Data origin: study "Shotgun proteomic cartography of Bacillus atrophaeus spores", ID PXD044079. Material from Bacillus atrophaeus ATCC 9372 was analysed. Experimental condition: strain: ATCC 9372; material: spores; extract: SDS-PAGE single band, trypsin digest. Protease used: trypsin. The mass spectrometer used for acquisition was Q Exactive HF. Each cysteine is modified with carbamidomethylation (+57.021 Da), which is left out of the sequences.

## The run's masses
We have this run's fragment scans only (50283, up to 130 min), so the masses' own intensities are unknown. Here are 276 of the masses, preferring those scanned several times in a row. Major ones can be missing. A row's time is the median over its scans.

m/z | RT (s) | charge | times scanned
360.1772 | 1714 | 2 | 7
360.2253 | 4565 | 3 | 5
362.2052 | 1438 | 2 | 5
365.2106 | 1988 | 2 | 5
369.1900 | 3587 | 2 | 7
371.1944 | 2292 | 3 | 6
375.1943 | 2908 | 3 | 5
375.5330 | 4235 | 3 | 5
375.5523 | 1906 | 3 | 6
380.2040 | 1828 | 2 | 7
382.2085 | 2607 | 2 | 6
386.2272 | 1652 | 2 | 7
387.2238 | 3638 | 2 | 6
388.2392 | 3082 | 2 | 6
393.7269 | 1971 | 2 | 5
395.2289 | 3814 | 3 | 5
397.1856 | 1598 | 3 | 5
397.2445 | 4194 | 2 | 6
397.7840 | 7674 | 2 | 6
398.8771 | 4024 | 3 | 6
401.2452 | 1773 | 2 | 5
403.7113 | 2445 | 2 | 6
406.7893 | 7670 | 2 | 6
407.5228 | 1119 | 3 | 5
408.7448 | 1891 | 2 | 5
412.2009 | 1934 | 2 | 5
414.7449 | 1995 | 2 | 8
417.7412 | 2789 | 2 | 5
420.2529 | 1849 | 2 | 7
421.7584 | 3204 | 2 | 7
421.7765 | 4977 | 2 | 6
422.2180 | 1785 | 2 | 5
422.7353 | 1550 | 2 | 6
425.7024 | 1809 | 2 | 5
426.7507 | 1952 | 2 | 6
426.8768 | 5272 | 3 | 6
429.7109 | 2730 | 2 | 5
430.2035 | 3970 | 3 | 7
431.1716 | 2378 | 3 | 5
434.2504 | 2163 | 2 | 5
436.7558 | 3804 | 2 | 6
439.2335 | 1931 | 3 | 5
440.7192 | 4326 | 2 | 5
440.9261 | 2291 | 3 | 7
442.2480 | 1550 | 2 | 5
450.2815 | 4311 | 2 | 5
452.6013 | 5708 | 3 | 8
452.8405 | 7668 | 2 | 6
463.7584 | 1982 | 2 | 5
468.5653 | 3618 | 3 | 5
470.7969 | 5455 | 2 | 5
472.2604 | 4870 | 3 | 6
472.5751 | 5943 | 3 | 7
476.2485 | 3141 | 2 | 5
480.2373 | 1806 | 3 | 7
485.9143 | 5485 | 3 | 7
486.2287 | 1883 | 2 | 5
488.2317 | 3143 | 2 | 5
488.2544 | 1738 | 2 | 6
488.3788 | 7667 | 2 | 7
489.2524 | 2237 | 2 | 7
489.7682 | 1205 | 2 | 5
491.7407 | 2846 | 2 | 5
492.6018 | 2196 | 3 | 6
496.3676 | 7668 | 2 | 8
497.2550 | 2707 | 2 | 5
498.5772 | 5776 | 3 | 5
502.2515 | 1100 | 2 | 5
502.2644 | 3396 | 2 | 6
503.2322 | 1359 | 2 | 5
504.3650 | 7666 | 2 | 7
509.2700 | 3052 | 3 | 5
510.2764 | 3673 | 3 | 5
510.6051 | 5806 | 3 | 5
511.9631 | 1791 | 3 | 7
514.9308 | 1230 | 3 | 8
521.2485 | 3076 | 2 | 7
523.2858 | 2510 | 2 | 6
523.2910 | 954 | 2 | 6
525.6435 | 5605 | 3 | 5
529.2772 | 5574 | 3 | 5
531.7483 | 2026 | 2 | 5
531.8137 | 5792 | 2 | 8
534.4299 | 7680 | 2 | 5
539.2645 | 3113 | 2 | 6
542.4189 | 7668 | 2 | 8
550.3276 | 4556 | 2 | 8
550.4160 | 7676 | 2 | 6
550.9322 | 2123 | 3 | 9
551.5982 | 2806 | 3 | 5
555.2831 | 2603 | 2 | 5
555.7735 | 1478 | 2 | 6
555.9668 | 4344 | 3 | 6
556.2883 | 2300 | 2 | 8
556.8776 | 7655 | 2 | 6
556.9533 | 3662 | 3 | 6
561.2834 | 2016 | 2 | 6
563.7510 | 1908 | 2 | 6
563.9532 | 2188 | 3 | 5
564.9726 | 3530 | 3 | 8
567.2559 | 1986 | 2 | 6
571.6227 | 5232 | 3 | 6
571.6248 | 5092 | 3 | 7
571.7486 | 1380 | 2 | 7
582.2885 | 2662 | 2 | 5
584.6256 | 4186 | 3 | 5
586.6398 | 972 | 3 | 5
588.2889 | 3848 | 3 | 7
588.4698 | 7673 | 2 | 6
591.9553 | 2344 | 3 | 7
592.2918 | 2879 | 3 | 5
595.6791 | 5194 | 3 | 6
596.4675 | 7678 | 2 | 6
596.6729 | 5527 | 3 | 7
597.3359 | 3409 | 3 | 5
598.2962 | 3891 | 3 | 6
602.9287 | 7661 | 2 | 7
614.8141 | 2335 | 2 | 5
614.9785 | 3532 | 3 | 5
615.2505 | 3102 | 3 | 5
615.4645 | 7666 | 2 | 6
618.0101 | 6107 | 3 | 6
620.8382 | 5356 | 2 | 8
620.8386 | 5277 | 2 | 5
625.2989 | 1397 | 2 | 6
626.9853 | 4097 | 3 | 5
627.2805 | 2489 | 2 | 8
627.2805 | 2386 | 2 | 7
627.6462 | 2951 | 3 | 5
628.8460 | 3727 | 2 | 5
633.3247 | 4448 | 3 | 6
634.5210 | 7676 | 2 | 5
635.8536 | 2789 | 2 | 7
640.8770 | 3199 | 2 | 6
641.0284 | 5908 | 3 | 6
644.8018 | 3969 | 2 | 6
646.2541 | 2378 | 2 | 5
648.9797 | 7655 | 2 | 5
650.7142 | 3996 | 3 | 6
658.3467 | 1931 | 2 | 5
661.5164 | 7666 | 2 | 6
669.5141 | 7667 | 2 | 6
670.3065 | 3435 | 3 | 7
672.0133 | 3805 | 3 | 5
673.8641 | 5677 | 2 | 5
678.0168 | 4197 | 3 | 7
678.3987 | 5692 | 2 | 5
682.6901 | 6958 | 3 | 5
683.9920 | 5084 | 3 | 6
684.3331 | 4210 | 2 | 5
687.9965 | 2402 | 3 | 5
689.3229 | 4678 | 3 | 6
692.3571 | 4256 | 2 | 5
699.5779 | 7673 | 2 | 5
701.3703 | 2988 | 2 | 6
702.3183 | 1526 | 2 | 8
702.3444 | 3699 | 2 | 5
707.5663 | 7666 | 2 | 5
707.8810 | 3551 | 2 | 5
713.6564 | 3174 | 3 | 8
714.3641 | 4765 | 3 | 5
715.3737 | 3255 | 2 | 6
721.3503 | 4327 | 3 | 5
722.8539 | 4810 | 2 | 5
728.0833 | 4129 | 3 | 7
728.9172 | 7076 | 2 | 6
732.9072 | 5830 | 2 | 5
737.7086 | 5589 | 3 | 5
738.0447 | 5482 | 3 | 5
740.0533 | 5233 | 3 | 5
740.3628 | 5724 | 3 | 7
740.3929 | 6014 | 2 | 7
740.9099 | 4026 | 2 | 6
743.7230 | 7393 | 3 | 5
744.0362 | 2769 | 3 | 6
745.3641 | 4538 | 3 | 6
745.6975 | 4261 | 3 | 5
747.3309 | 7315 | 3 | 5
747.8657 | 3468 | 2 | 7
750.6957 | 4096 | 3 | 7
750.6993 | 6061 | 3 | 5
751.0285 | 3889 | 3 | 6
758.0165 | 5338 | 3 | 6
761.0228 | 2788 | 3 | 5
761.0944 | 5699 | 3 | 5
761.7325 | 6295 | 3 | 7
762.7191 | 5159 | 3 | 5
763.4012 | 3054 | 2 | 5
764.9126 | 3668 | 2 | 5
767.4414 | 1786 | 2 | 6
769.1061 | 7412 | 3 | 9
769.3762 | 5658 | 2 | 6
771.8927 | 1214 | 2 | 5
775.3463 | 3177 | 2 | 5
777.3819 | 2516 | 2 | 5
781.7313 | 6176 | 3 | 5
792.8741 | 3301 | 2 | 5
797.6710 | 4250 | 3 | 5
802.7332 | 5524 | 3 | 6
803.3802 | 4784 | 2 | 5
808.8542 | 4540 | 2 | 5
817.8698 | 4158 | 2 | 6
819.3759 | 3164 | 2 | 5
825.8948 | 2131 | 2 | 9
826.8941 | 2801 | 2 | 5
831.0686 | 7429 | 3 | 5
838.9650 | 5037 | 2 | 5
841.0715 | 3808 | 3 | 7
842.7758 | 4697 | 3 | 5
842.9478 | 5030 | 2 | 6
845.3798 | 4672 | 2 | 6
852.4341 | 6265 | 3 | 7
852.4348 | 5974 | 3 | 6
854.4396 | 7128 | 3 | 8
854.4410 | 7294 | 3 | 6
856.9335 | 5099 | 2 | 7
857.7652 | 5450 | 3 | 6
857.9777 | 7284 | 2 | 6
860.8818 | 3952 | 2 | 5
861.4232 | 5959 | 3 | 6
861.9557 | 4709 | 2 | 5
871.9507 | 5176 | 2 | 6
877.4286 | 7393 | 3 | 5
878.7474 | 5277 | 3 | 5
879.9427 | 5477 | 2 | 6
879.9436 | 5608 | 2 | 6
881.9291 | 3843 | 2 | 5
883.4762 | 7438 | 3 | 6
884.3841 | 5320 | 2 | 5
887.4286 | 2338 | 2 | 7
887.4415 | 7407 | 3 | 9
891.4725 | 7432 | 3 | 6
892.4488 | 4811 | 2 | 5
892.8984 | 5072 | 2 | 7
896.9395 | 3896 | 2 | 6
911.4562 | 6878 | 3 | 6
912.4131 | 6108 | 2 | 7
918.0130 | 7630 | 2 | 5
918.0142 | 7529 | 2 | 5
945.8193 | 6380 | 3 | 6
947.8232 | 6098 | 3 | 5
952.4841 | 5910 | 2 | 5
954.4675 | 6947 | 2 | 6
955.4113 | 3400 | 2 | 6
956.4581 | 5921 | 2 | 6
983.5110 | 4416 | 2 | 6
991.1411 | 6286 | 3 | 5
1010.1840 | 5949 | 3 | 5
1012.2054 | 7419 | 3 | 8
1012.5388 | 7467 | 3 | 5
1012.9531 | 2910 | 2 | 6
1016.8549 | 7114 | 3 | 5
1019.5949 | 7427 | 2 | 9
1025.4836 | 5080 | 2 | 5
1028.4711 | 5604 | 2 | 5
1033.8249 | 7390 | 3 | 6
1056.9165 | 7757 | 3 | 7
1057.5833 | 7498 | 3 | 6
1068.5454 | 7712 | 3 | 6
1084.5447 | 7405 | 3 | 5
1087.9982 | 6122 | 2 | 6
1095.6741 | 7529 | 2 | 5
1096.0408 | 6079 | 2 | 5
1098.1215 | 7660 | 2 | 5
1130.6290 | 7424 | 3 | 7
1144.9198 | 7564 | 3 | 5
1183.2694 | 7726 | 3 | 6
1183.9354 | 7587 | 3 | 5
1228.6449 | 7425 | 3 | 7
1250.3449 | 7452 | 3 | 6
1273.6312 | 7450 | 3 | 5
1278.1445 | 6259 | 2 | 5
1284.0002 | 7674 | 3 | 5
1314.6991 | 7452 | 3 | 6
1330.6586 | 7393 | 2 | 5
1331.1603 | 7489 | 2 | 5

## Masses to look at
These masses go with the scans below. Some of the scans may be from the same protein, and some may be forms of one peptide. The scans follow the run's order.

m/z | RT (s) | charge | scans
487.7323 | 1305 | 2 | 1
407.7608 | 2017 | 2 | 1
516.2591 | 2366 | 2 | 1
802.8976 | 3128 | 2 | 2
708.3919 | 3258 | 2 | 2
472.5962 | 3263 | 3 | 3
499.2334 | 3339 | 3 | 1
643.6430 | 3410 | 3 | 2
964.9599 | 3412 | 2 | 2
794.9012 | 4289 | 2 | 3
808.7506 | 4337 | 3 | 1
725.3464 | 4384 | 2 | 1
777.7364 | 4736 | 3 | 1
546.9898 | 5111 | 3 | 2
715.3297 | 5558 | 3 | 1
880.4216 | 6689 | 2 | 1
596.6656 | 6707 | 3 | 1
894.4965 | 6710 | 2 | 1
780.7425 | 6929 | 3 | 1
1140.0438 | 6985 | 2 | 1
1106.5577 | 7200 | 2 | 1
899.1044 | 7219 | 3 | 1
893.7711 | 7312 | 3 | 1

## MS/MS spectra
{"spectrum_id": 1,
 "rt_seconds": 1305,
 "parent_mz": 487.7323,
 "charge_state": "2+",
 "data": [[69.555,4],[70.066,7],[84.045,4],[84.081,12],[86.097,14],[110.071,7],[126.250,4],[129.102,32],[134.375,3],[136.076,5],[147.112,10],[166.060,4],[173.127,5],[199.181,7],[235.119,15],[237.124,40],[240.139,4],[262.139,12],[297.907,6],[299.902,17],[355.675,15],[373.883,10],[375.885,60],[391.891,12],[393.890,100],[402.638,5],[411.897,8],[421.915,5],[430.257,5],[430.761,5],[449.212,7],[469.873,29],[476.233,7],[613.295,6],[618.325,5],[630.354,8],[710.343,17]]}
Sequence: TYPHVDDK - 0.99
Peak labels:
mz,ion
70.066,imm. P
84.081,imm. K-NH3
110.071,imm. H
129.102,y1-H2O+
136.076,imm. Y
147.112,y1+
237.124,a2+
262.139,y2+
355.675,y6++
449.212,int PHVD
476.233,y4+
613.295,y5+
710.343,y6+

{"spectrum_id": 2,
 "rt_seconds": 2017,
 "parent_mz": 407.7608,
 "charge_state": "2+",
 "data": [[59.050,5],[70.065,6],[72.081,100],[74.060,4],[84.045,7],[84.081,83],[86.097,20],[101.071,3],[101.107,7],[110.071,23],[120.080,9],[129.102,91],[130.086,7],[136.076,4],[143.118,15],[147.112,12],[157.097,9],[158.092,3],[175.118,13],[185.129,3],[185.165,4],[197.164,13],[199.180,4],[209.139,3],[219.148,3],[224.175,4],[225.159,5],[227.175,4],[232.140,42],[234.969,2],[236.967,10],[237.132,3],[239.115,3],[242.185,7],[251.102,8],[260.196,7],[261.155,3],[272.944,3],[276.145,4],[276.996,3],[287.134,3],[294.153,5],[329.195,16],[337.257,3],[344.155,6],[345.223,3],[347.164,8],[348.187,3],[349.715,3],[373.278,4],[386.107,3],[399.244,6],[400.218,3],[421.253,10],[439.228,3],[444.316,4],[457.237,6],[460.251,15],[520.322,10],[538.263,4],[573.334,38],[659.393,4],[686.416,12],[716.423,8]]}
Sequence: KLIIDGR - 0.99
Peak labels:
mz,ion
84.081,imm. K-NH3
86.097,imm. L/I
101.107,a1+
158.092,y1-NH3+
175.118,y1+
224.175,b2-H2O+
225.159,b2-NH3+
232.140,y2+
242.185,b2+
337.257,b3-H2O+
347.164,y3+
399.244,prec-NH3++
460.251,y4+
573.334,y5+
686.416,y6+

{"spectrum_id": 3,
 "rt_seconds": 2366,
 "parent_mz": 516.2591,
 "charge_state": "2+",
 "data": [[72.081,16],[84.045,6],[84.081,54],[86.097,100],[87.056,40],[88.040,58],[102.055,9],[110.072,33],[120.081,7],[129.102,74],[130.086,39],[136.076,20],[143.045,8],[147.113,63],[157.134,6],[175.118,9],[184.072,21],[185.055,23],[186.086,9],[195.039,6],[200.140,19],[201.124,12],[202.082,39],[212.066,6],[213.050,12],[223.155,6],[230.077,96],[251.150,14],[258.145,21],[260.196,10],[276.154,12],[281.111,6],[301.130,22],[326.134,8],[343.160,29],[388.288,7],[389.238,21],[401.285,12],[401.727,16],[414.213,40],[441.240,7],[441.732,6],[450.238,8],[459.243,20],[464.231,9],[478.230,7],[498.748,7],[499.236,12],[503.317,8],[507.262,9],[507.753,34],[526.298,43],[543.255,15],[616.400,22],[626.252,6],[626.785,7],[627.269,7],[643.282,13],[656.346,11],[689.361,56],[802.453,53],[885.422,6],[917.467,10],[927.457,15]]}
Sequence: NDLYHIEK - 0.99
Peak labels:
mz,ion
84.045,imm. E-H2O
84.081,imm. K-NH3
86.097,imm. L/I
87.056,a1+
88.040,imm. D
102.055,imm. E
110.072,imm. H
129.102,y1-H2O+
130.086,y1-NH3+
136.076,imm. Y
147.113,y1+
202.082,a2+
212.066,b2-H2O+
213.050,b2-NH3+
223.155,int HI-CO
230.077,b2+
251.150,int HI
258.145,y2-H2O+
276.154,y2+
301.130,int YH
326.134,b3-NH3+
343.160,b3+
389.238,y3+
401.727,y6++
414.213,int LYH
450.238,y7-H2O++
459.243,y7++
507.262,prec-H2O++
507.753,prec-NH3++
526.298,y4+
543.255,int YHIE
626.252,b5-NH3+
643.282,b5+
689.361,y5+
802.453,y6+
885.422,b7+
917.467,y7+

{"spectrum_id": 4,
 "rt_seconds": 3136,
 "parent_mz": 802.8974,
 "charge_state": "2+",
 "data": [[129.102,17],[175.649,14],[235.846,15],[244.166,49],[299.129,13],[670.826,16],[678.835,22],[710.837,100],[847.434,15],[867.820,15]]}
Sequence: AIPSNM[Oxidation]QGYVFHPK - 0.60
Peak labels:
mz,ion
129.102,y1-H2O+
244.166,y2+
678.835,y12-CH4SO++
710.837,y12++
847.434,y7+

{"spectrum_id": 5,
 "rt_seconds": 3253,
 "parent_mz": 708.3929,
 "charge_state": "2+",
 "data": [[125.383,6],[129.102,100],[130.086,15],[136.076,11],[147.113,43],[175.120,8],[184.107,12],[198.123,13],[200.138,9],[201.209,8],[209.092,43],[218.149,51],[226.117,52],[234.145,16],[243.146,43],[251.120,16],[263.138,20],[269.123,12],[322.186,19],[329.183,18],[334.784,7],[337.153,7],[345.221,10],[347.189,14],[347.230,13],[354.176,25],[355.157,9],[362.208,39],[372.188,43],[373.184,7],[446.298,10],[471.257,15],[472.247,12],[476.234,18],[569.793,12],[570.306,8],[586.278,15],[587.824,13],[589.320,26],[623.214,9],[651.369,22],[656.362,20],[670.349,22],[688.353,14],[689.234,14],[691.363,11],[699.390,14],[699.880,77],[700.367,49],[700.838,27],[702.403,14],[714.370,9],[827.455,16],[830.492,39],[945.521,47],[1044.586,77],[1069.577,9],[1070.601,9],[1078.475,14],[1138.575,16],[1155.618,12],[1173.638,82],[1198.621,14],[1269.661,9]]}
Sequence: NKEVDKLLEEAK - 0.99
Peak labels:
mz,ion
129.102,y1-H2O+
130.086,y1-NH3+
147.113,y1+
200.138,y2-H2O+
218.149,y2+
226.117,b2-NH3+
243.146,b2+
329.183,y3-H2O+
347.189,y3+
354.176,b3-H2O+
355.157,b3-NH3+
372.188,b3+
471.257,b4+
476.234,y4+
586.278,b5+
589.320,y5+
651.369,y11++
699.390,prec-H2O++
699.880,prec-NH3++
702.403,y6+
714.370,b6+
827.455,b7+
830.492,y7+
945.521,y8+
1044.586,y9+
1069.577,b9+
1155.618,y10-H2O+
1173.638,y10+
1198.621,b10+
1269.661,b11+

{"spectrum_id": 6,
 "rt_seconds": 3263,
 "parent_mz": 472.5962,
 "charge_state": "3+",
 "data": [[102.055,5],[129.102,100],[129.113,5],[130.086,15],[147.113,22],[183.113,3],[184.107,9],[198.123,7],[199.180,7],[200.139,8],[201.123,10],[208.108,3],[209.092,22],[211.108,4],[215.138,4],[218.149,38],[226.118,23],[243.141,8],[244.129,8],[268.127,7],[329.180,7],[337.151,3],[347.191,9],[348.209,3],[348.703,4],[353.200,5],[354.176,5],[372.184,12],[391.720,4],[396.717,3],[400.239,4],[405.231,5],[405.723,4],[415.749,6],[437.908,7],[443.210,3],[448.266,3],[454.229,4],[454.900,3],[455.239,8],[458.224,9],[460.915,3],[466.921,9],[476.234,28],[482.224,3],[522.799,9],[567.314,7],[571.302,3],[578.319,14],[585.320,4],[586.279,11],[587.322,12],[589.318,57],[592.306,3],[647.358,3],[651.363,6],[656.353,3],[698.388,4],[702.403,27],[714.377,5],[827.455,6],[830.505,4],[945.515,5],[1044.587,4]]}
Same neutral mass as scan 5, at another charge and at about the same time. Shared peaks include that scan's y3+, y4+, y5+, y6+, y7+, y8+, y9+ and y11++.
Sequence: NKEVDKLLEEAK - 0.99
Peak labels:
mz,ion
102.055,imm. E
129.102,y1-H2O+
130.086,y1-NH3+
147.113,y1+
200.139,y2-H2O+
201.123,y2-NH3+
218.149,y2+
226.118,b2-NH3+
243.141,b2+
244.129,int DK
329.180,y3-H2O+
347.191,y3+
354.176,b3-H2O+
372.184,b3+
405.231,b7-H2O++
405.723,b7-NH3++
415.749,y7++
443.210,int LEEA
454.229,b4-NH3+
458.224,y4-H2O+
466.921,prec-NH3+++
476.234,y4+
522.799,y9++
571.302,y5-H2O+
578.319,y10-H2O++
586.279,b5+
587.322,y10++
589.318,y5+
651.363,y11++
702.403,y6+
714.377,b6+
827.455,b7+
830.505,y7+
945.515,y8+
1044.587,y9+

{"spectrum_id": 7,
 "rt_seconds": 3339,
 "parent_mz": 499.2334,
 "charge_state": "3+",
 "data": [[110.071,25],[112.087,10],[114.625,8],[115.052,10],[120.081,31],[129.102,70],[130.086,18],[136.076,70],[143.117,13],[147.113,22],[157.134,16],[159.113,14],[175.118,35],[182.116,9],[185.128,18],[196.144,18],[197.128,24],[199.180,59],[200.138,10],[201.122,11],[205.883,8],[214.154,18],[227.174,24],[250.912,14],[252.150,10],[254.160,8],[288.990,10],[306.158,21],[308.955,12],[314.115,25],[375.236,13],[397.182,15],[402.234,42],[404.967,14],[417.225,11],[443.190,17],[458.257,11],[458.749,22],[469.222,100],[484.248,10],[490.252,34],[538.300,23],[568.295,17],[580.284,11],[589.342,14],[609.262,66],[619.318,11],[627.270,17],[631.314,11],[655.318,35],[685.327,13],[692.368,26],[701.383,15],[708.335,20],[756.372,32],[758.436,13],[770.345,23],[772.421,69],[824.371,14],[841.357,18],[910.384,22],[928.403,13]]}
Sequence: EERPDVDSVYMR - 0.99
Peak labels:
mz,ion
112.087,imm. R-NH3
136.076,imm. Y
175.118,y1+
306.158,y2+
397.182,b3-H2O+
469.222,y3+
568.295,y4+
609.262,b5-H2O+
627.270,b5+
655.318,y5+
708.335,b6-H2O+
770.345,y6+
841.357,b7+
910.384,b8-H2O+
928.403,b8+

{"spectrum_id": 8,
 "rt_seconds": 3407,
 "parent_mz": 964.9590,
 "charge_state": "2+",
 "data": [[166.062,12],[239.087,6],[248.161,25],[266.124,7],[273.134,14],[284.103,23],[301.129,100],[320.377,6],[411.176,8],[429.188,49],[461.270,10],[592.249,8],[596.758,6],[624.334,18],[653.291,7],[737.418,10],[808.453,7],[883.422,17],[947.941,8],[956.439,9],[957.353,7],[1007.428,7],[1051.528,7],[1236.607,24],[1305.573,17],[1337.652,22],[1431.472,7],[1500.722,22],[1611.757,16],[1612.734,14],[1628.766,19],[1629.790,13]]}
Sequence: YHQYTGQENALYNVTK - 0.99
Peak labels:
mz,ion
248.161,y2+
266.124,int HQ
273.134,a2+
301.129,b2+
411.176,b3-H2O+
429.188,b3+
461.270,y4+
592.249,b4+
596.758,b10++
624.334,y5+
653.291,b11++
737.418,y6+
808.453,y7+
883.422,y15++
956.439,prec-NH3++
1007.428,b8+
1051.528,y9+
1236.607,y11+
1305.573,b11+
1337.652,y12+
1500.722,y13+
1611.757,y14-NH3+
1628.766,y14+

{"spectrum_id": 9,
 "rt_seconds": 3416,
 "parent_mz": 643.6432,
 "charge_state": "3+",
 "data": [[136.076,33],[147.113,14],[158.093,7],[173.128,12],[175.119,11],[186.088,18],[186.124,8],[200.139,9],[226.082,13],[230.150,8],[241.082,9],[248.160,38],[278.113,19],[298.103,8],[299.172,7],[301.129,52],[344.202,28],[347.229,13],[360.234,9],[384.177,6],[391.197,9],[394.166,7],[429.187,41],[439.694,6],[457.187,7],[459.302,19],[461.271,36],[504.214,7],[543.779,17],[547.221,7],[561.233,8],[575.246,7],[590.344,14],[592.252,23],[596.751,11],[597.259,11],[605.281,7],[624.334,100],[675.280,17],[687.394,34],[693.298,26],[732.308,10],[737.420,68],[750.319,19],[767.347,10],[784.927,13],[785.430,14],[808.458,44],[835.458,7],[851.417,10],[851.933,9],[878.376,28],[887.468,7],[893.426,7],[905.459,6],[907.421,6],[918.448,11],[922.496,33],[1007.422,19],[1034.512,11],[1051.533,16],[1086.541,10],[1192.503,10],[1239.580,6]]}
Same neutral mass as scan 8, in a different charge state and at about the same time. Shared peaks include that scan's b8+, b10++, y2+, y4+, y5+, y6+, y7+ and y9+.
Sequence: YHQYTGQENALYNVTK - 0.99
Peak labels:
mz,ion
136.076,imm. Y
147.113,y1+
158.093,int GQ-CO
186.088,int GQ
230.150,y2-H2O+
248.160,y2+
278.113,int YN
299.172,int NAL
301.129,b2+
347.229,y3+
391.197,int LYN
429.187,b3+
439.694,b7++
461.271,y4+
504.214,b8++
561.233,b9++
592.252,b4+
596.751,b10++
624.334,y5+
675.280,b5-H2O+
693.298,b5+
732.308,b6-H2O+
737.420,y6+
750.319,b6+
808.458,y7+
878.376,b7+
922.496,y8+
1007.422,b8+
1034.512,y9-NH3+
1051.533,y9+
1192.503,b10+

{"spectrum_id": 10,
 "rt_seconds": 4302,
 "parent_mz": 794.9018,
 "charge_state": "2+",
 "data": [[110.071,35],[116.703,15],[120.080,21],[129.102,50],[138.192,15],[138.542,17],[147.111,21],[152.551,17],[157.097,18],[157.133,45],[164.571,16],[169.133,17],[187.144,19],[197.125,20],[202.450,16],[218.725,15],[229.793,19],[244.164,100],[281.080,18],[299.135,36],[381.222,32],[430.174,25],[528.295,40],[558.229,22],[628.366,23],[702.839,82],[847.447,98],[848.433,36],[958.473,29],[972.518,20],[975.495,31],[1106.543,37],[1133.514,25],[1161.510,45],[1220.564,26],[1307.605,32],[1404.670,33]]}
Sequence: AIPSNMQGYVFHPK - 0.99
Peak labels:
mz,ion
110.071,imm. H
120.080,imm. F
129.102,y1-H2O+
147.111,y1+
157.133,a2+
244.164,y2+
299.135,int PSN
381.222,y3+
430.174,int PSNM
528.295,y4+
558.229,int PSNMQ
702.839,y12++
847.447,y7+
958.473,y8-NH3+
975.495,y8+
1106.543,y9+
1220.564,y10+
1307.605,y11+
1404.670,y12+

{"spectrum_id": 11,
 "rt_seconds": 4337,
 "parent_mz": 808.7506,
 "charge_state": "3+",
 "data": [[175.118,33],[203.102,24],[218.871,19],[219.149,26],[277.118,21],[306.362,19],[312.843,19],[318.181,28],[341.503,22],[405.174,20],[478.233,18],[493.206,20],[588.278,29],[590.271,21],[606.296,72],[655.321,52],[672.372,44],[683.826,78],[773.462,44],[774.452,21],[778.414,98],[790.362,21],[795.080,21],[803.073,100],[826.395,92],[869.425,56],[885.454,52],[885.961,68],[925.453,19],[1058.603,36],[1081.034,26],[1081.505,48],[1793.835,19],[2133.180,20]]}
Sequence: FVAIKVDREERPDVDSVYMR - 0.90
Peak labels:
mz,ion
175.118,y1+
219.149,a2+
318.181,b3+
655.321,y5+
672.372,b11++
683.826,y11++
773.462,b7+
778.414,b13++
803.073,prec-NH3+++
826.395,y13++
869.425,y7+
885.454,b15++
885.961,b15++ isotope
1058.603,b9+
1081.034,y18-NH3++
1081.505,y9+

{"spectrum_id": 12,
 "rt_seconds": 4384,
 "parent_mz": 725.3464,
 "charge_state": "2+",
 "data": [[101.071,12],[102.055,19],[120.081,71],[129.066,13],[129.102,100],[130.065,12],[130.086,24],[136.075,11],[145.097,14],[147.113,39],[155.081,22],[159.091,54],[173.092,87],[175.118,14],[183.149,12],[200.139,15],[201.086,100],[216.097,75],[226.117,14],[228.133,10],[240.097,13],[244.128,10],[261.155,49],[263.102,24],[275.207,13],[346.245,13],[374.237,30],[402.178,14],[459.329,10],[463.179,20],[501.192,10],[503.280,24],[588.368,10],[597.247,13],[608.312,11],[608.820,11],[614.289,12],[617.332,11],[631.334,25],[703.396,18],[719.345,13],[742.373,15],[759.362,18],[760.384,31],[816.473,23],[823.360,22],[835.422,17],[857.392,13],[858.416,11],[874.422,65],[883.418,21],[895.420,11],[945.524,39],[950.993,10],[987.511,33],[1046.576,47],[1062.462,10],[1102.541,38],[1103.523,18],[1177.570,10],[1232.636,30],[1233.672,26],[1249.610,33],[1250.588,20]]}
Sequence: AEFDLNEQEINK - 0.99
Peak labels:
mz,ion
101.071,imm. Q
102.055,imm. E
120.081,imm. F
129.102,y1-H2O+
130.086,y1-NH3+
147.113,y1+
173.092,a2+
200.139,int LN-CO
201.086,b2+
228.133,int LN
244.128,y2-NH3+
261.155,y2+
263.102,int FD
374.237,y3+
463.179,b4+
501.192,int NEQE
503.280,y4+
631.334,y5+
742.373,y6-H2O+
760.384,y6+
857.392,y7-NH3+
874.422,y7+
987.511,y8+
1102.541,y9+
1249.610,y10+

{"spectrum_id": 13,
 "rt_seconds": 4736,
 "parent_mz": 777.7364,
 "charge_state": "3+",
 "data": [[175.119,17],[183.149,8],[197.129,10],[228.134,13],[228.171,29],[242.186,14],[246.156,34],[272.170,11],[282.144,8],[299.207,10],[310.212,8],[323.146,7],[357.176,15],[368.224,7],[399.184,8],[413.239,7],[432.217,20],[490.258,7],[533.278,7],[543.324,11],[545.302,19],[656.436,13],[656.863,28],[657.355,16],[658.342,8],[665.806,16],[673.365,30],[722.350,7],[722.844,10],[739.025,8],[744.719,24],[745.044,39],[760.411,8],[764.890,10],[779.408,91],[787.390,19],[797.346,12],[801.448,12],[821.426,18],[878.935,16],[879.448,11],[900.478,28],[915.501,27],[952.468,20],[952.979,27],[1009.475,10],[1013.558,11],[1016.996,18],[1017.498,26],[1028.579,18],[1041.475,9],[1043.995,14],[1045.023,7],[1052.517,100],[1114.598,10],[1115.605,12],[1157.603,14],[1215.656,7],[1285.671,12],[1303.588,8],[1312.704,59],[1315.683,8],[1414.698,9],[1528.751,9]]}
Sequence: VKAEFDLNEQEINKQLGEAR - 0.99
Peak labels:
mz,ion
175.119,y1+
228.171,b2+
246.156,y2+
299.207,b3+
357.176,int LNE
432.217,y4+
545.302,y5+
673.365,y6+
764.890,y13++
801.448,y7+
821.426,y14++
878.935,y15++
915.501,y8+
952.468,y16++
1016.996,y17++
1017.498,y17++ isotope
1028.579,y9+
1043.995,y18-NH3++
1052.517,y18++
1285.671,y11+
1528.751,y13+

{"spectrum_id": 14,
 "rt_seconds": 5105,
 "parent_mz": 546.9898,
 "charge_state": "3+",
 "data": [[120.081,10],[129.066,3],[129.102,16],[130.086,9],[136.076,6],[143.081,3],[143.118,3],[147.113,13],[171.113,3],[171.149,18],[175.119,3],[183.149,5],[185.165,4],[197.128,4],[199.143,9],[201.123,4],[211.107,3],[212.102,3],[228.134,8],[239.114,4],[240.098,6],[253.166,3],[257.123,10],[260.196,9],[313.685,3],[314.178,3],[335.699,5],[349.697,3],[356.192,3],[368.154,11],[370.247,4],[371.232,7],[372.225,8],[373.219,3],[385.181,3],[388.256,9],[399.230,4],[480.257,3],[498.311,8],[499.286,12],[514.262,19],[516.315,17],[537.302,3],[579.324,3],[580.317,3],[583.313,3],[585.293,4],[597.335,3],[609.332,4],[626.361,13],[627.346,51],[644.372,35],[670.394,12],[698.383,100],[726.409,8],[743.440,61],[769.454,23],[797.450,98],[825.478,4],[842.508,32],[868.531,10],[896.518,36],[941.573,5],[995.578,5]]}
Sequence: IREDLAVVVQQQLK - 0.99
Peak labels:
mz,ion
129.102,y1-H2O+
130.086,y1-NH3+
143.118,int AV-CO
147.113,y1+
171.113,int AV
171.149,int VV-CO
199.143,int VV
228.134,int VQ
253.166,b2-NH3+
257.123,int QQ
260.196,y2+
314.178,b5++
349.697,b6++
356.192,int VQQ
370.247,y3-H2O+
371.232,y3-NH3+
372.225,y6++
385.181,int QQQ
388.256,y3+
399.230,b3+
499.286,y4-NH3+
514.262,b4+
516.315,y4+
609.332,b5-H2O+
626.361,b11++
627.346,b5+
644.372,y5+
698.383,b6+
726.409,y6-NH3+
743.440,y6+
769.454,a7+
797.450,b7+
825.478,y7-NH3+
842.508,y7+
896.518,b8+
941.573,y8+
995.578,b9+

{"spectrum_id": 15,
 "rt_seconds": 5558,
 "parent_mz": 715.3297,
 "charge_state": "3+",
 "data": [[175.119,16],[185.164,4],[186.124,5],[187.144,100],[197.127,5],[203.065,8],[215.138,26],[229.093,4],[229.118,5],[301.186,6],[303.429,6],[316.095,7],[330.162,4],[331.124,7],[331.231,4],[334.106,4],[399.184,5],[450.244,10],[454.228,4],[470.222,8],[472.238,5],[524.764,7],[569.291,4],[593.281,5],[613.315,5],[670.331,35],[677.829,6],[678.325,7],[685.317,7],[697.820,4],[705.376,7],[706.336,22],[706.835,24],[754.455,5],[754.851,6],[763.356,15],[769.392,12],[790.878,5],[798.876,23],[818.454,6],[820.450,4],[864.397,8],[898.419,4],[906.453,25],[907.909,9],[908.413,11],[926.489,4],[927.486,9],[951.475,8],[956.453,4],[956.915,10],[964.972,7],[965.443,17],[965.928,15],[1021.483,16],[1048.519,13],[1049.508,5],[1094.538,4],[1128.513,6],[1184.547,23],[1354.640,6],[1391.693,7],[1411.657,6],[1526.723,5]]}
Sequence: TLDSMANGGIYDHVGYGFAR - 0.90
Peak labels:
mz,ion
175.119,y1+
187.144,a2+
197.127,b2-H2O+
203.065,int DS
215.138,b2+
229.093,int NGG
229.118,int LD
316.095,int DSM-H2O
330.162,b3+
334.106,int DSM
399.184,b4-H2O+
450.244,y4+
613.315,y5+
670.331,y6+
677.829,y12++
678.325,y12++ isotope
697.820,y13-NH3++
706.336,y13++
706.835,y13++ isotope
754.851,y14-NH3++
763.356,y14++
769.392,y7+
798.876,y15++
864.397,y16++
906.453,y8+
907.909,y17++
908.413,y17++ isotope
956.915,y18-NH3++
965.443,y18++
1021.483,y9+
1184.547,y10+
1354.640,y12+
1411.657,y13+

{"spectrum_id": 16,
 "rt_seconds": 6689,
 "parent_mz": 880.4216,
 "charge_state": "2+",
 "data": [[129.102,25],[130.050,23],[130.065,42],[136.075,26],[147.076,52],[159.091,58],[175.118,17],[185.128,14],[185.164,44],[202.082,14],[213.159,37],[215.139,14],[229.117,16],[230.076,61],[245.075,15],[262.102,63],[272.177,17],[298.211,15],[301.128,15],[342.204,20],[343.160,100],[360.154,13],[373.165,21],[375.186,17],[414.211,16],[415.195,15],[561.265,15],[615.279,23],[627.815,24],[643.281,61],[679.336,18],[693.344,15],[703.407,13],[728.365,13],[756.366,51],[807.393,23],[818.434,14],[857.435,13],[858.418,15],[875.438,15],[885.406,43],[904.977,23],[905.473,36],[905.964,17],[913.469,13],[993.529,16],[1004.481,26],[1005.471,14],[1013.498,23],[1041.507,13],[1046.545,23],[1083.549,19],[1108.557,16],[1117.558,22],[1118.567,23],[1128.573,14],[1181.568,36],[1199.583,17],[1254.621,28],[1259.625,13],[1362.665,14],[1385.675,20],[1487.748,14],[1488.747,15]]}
Compared with scan 3, this peptide measures about 728.33 Da heavier. The peaks in common include scan 3's b2+, b3+, b5+ and b7+. Shifted by that mass: that scan's y1+ to 875.438 (y6+ here), y2+ to 1004.481 (y7+ here), y3+ to 1117.558 (y8+ here), y4+ to 1254.621 (y9+ here).
Sequence: NDLYHIEKWWLDQ - 0.99
Peak labels:
mz,ion
130.050,y1-NH3+
136.075,imm. Y
147.076,y1+
159.091,imm. W
202.082,a2+
229.117,int DL
230.076,b2+
245.075,y2-NH3+
262.102,y2+
301.128,int YH
343.160,b3+
373.165,int WW
375.186,y3+
414.211,int LYH
415.195,int WLD
561.265,y4+
627.815,y9++
643.281,b5+
756.366,b6+
807.393,b12++
857.435,y6-H2O+
858.418,y6-NH3+
875.438,y6+
885.406,b7+
1004.481,y7+
1013.498,b8+
1117.558,y8+
1118.567,y8+ isotope
1181.568,b9-H2O+
1199.583,b9+
1254.621,y9+

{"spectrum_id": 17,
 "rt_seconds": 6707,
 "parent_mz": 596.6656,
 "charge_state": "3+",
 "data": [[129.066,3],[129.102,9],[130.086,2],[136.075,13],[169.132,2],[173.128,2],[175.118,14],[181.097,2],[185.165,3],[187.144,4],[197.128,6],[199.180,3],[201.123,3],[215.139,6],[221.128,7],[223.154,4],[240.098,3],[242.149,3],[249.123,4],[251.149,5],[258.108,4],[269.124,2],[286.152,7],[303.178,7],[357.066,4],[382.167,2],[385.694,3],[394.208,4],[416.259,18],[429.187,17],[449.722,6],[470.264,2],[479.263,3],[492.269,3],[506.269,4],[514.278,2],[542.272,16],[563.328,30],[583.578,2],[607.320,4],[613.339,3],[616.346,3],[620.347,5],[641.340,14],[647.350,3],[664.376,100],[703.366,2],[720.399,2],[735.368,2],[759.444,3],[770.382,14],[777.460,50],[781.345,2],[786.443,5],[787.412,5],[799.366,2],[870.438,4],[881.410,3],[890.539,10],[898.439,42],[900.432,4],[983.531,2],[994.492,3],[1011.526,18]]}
Sequence: YQHIVEQIITFIQR - 0.99
Peak labels:
mz,ion
136.075,imm. Y
175.118,y1+
187.144,int IT-CO
197.128,int IT-H2O
215.139,int IT
221.128,int TF-CO
223.154,int HI-CO
240.098,int EQ-H2O
242.149,int QI
249.123,int TF
251.149,int HI
258.108,int EQ
286.152,y2-NH3+
303.178,y2+
385.694,b6++
416.259,y3+
429.187,b3+
449.722,b7++
479.263,int HIVE
506.269,b8++
514.278,a4+
542.272,b4+
563.328,y4+
641.340,b5+
647.350,y5-NH3+
664.376,y5+
759.444,y6-H2O+
770.382,b6+
777.460,y6+
881.410,b7-NH3+
890.539,y7+
898.439,b7+
983.531,a8+
994.492,b8-NH3+
1011.526,b8+

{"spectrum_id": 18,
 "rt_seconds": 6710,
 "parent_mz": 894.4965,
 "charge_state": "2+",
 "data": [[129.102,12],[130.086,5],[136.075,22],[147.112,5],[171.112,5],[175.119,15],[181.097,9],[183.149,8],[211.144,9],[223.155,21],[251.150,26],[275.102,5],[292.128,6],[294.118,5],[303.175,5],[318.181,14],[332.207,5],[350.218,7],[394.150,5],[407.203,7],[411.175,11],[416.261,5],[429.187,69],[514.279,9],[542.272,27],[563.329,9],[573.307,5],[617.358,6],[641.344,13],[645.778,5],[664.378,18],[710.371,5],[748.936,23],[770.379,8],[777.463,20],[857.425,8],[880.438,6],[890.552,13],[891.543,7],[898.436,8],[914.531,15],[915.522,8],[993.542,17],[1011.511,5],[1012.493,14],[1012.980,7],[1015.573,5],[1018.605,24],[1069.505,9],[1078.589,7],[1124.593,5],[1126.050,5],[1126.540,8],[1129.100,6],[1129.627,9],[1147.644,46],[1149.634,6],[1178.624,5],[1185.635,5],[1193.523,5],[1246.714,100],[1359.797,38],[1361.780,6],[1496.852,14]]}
The same neutral mass as scan 17, at another charge and at about the same time. Recurring here: scan 17's b8+, y1+, y2+, y3+, y4+, y5+, y6+ and y7+.
Sequence: YQHIVEQIITFIQR - 0.99
Peak labels:
mz,ion
136.075,imm. Y
175.119,y1+
223.155,int HI-CO
251.150,int HI
275.102,b2-NH3+
292.128,b2+
303.175,y2+
350.218,int HIV
411.175,b3-H2O+
416.261,y3+
429.187,b3+
514.279,a4+
542.272,b4+
563.329,y4+
641.344,b5+
664.378,y5+
748.936,y12++
770.379,b6+
777.463,y6+
880.438,b7-H2O+
890.552,y7+
898.436,b7+
1011.511,b8+
1018.605,y8+
1129.627,y9-H2O+
1147.644,y9+
1246.714,y10+
1359.797,y11+
1496.852,y12+

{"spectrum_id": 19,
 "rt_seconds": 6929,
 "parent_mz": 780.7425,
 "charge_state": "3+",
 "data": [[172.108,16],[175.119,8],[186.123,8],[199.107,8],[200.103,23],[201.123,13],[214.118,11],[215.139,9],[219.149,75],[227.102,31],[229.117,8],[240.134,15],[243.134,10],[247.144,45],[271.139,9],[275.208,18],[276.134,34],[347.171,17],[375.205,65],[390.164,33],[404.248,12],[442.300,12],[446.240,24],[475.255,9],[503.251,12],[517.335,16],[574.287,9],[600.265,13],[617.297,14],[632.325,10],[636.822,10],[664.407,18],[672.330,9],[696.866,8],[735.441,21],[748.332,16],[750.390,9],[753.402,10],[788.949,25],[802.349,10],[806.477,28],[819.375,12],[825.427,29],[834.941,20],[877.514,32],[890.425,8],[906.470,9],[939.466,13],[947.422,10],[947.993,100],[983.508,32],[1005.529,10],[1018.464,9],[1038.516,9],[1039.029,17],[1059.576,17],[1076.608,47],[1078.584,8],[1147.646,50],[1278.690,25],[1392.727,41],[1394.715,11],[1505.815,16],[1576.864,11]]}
Sequence: VFQAPEYLNMAQAAAAFIEKK - 0.99
Peak labels:
mz,ion
172.108,int QA-CO
199.107,int PE-CO
200.103,int QA
214.118,int AAA
215.139,int IE-CO
219.149,a2+
227.102,int PE
243.134,int IE
247.144,b2+
271.139,int AQA
275.208,y2+
276.134,int FQ
347.171,int FQA
375.205,b3+
390.164,int PEY
404.248,y3+
446.240,b4+
503.251,int PEYL
517.335,y4+
617.297,int PEYLN
664.407,y5+
672.330,b6+
696.866,y13++
735.441,y6+
748.332,int PEYLNM
753.402,y14++
806.477,y7+
834.941,y15++
877.514,y8+
939.466,y17-NH3++
947.993,y17++
983.508,y18++
1039.029,y19-NH3++
1059.576,y10-NH3+
1076.608,y10+
1147.646,y11+
1278.690,y12+
1392.727,y13+
1505.815,y14+

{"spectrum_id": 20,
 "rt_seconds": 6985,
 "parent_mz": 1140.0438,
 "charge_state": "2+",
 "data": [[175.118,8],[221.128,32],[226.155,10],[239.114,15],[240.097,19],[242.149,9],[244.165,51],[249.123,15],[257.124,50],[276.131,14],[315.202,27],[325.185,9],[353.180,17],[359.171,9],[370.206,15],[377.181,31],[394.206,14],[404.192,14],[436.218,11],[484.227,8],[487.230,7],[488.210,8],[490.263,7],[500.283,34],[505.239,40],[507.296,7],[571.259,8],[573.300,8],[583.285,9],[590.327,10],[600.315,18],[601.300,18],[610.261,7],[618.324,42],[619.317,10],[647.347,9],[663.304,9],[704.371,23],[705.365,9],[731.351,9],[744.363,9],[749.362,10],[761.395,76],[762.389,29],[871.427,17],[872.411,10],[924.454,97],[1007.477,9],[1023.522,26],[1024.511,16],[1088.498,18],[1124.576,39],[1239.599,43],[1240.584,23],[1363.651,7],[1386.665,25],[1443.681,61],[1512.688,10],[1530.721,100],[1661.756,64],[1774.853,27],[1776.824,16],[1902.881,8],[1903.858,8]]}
Sequence: TFQQLMSGFDTVYGGFGQAPK - 0.99
Peak labels:
mz,ion
221.128,a2+
226.155,y2-H2O+
242.149,int QL
244.165,y2+
249.123,b2+
257.124,int QQ
276.131,int FQ
315.202,y3+
359.171,b3-H2O+
370.206,int QQL
377.181,b3+
404.192,int FQQ
487.230,b4-H2O+
488.210,b4-NH3+
500.283,y5+
505.239,b4+
590.327,a5+
600.315,b5-H2O+
601.300,b5-NH3+
618.324,b5+
647.347,y6+
704.371,y7+
731.351,b6-H2O+
744.363,y8-NH3+
749.362,b6+
761.395,y8+
924.454,y9+
1007.477,y19-NH3++
1023.522,y10+
1124.576,y11+
1239.599,y12+
1386.665,y13+
1443.681,y14+
1530.721,y15+
1661.756,y16+
1774.853,y17+

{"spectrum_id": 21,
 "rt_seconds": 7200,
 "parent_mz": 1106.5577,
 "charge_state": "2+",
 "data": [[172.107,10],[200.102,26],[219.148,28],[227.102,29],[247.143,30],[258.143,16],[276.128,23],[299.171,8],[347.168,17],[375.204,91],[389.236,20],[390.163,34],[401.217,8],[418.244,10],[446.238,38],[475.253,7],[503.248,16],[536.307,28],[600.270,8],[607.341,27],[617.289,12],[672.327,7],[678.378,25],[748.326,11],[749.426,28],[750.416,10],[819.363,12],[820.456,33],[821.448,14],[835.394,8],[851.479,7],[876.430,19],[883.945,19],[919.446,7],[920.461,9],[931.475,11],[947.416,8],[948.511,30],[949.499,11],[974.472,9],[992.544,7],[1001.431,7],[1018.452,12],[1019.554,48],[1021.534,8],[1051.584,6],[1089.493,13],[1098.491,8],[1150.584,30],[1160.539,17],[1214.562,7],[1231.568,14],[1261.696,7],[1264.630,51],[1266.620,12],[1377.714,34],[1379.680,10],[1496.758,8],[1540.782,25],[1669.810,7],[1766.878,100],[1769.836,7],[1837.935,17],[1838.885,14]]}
Compared with scan 19, this peptide measures about 128.10 Da lighter. Shared peaks include scan 19's b2+, b3+, b4+ and b6+. Moved by the same mass: that scan's y4+ to 389.236 (y3+ here), y5+ to 536.307 (y4+ here), y6+ to 607.341 (y5+ here), y7+ to 678.378 (y6+ here), y8+ to 749.426 (y7+ here).
Sequence: VFQAPEYLNMAQAAAAFIEK - 0.99
Peak labels:
mz,ion
172.107,int QA-CO
200.102,int QA
219.148,a2+
227.102,int PE
247.143,b2+
258.143,y2-H2O+
347.168,int FQA
375.204,b3+
389.236,y3+
390.163,int PEY
418.244,a4+
446.238,b4+
503.248,int PEYL
536.307,y4+
607.341,y5+
617.289,int PEYLN
672.327,b6+
678.378,y6+
748.326,int PEYLNM
749.426,y7+
820.456,y8+
835.394,b7+
883.945,y16++
919.446,y17++
948.511,y9+
974.472,y18-H2O++
1019.554,y10+
1150.584,y11+
1264.630,y12+
1377.714,y13+
1540.782,y14+
1669.810,y15+
1766.878,y16+
1837.935,y17+

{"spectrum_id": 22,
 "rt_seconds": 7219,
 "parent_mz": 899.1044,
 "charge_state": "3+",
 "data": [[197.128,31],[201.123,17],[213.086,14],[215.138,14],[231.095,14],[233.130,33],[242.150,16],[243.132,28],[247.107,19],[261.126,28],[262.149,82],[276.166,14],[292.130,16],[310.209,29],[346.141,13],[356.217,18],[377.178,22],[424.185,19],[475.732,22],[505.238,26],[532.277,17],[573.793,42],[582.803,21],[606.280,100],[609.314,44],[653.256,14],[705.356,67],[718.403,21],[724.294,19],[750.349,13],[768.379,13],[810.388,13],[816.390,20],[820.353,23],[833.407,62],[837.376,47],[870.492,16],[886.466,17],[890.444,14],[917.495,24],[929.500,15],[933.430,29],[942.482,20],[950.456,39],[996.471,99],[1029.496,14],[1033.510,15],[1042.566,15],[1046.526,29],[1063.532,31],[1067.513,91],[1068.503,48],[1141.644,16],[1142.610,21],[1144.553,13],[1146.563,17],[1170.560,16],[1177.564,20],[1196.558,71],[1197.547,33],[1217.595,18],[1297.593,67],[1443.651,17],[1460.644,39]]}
Sequence: M[Oxidation]LYDNALLLTAYTEAYQVTQDSR - 0.99
Peak labels:
mz,ion
197.128,b2-CH4SO+
201.123,int VT
213.086,int TE-H2O
215.138,int LT
231.095,int TE
233.130,a2+
261.126,b2+
262.149,y2+
292.130,int YQ
377.178,y3+
424.185,b3+
505.238,y4+
606.280,y5+
653.256,b5+
705.356,y6+
724.294,b6+
816.390,y7-NH3+
820.353,b7-NH3+
833.407,y7+
837.376,b7+
886.466,b8-CH4SO+
933.430,b8-NH3+
950.456,b8+
996.471,y8+
1046.526,b9-NH3+
1063.532,b9+
1067.513,y9+
1146.563,b10-H2O+
1196.558,y10+
1217.595,b11-H2O+
1297.593,y11+
1443.651,y12-NH3+
1460.644,y12+

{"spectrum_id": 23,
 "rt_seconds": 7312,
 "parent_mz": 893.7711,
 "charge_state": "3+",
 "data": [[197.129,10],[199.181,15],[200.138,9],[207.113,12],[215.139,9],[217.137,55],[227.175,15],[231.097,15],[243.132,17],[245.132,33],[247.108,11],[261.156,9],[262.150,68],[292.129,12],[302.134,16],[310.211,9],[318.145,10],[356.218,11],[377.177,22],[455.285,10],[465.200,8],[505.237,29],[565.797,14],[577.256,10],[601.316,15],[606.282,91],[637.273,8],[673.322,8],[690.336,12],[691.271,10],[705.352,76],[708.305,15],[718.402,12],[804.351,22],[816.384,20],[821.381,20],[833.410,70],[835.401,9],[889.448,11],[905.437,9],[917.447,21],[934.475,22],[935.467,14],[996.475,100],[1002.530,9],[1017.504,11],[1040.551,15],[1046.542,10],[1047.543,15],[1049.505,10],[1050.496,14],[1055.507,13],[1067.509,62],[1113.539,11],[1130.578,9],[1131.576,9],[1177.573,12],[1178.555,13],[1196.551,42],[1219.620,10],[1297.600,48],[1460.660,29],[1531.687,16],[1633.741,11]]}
Relative to scan 22, this peptide measures about 16.00 Da lighter. The peaks in common include scan 22's y5+, y6+, y7+, y8+, y9+, y10+, y11+ and y12+. Moved by the same mass: that scan's b2+ to 245.132, b6+ to 708.305, b7+ to 821.381, b8+ to 934.475, b9+ to 1047.543.
Sequence: MLYDNALLLTAYTEAYQVTQDSR - 0.99
Peak labels:
mz,ion
197.129,int LT-H2O
199.181,int LL-CO
215.139,int LT
217.137,a2+
227.175,int LL
231.097,int TE
245.132,b2+
262.150,y2+
292.129,int YQ
302.134,int TEA
377.177,y3+
465.200,int AYTE
505.237,y4+
606.282,y5+
691.271,b6-NH3+
705.352,y6+
708.305,b6+
804.351,b7-NH3+
816.384,y7-NH3+
821.381,b7+
833.410,y7+
917.447,b8-NH3+
934.475,b8+
996.475,y8+
1047.543,b9+
1049.505,y9-H2O+
1050.496,y9-NH3+
1067.509,y9+
1130.578,b10-H2O+
1131.576,b10-NH3+
1178.555,y10-H2O+
1196.551,y10+
1297.600,y11+
1460.660,y12+
1531.687,y13+

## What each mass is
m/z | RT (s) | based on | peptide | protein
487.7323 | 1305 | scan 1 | TYPHVDDK | Spermatogenesis-associated protein 20-like TRX domain-containing protein (A0ABM5M3A2)
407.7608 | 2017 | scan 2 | KLIIDGR | Spermatogenesis-associated protein 20-like TRX domain-containing protein (A0ABM5M3A2)
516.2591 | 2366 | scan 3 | NDLYHIEK | AppA (A0ABM5LVI0)
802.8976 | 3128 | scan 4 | AIPSNM[Oxidation]QGYVFHPK (uncertain) | AppA (A0ABM5LVI0), if the peptide is right
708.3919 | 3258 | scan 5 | NKEVDKLLEEAK | AppA (A0ABM5LVI0)
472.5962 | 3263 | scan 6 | NKEVDKLLEEAK | AppA (A0ABM5LVI0)
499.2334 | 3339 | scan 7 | EERPDVDSVYMR | Spermatogenesis-associated protein 20-like TRX domain-containing protein (A0ABM5M3A2)
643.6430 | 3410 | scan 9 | YHQYTGQENALYNVTK | Spermatogenesis-associated protein 20-like TRX domain-containing protein (A0ABM5M3A2)
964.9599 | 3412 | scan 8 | YHQYTGQENALYNVTK | Spermatogenesis-associated protein 20-like TRX domain-containing protein (A0ABM5M3A2)
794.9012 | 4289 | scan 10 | AIPSNMQGYVFHPK | AppA (A0ABM5LVI0)
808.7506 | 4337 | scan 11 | FVAIKVDREERPDVDSVYMR | Spermatogenesis-associated protein 20-like TRX domain-containing protein (A0ABM5M3A2)
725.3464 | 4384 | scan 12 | AEFDLNEQEINK | Spermatogenesis-associated protein 20-like TRX domain-containing protein (A0ABM5M3A2)
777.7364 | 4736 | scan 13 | VKAEFDLNEQEINKQLGEAR | Spermatogenesis-associated protein 20-like TRX domain-containing protein (A0ABM5M3A2)
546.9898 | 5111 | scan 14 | IREDLAVVVQQQLK | AppA (A0ABM5LVI0)
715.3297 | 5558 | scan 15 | TLDSMANGGIYDHVGYGFAR | Spermatogenesis-associated protein 20-like TRX domain-containing protein (A0ABM5M3A2)
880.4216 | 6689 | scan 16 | NDLYHIEKWWLDQ | AppA (A0ABM5LVI0)
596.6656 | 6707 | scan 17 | YQHIVEQIITFIQR | Spermatogenesis-associated protein 20-like TRX domain-containing protein (A0ABM5M3A2)
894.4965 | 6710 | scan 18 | YQHIVEQIITFIQR | Spermatogenesis-associated protein 20-like TRX domain-containing protein (A0ABM5M3A2)
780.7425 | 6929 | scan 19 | VFQAPEYLNMAQAAAAFIEKK | Spermatogenesis-associated protein 20-like TRX domain-containing protein (A0ABM5M3A2)
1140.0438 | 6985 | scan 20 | TFQQLMSGFDTVYGGFGQAPK | Spermatogenesis-associated protein 20-like TRX domain-containing protein (A0ABM5M3A2)
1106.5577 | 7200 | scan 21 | VFQAPEYLNMAQAAAAFIEK | Spermatogenesis-associated protein 20-like TRX domain-containing protein (A0ABM5M3A2)
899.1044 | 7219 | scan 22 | M[Oxidation]LYDNALLLTAYTEAYQVTQDSR | Spermatogenesis-associated protein 20-like TRX domain-containing protein (A0ABM5M3A2)
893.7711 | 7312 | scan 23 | MLYDNALLLTAYTEAYQVTQDSR | Spermatogenesis-associated protein 20-like TRX domain-containing protein (A0ABM5M3A2)

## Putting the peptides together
- Scans 1, 2, 7, 8, 9, 11, 12, 13, 15, 17, 18, 19, 20, 21, 22 and 23: 13 peptides of Spermatogenesis-associated protein 20-like TRX domain-containing protein (BATR1942_18470, A0ABM5M3A2). These scans cover residues 79-98, 187-207, 220-255, 270-306, 378-397, 408-415 and 434-460 of its 687 residues.
- Scans 3, 5, 6, 10, 14 and 16: 5 peptides of AppA (BATR1942_03325, A0ABM5LVI0). These scans cover residues 393-406, 468-479 and 515-541 of its 541 residues. Scan 4 may belong here too.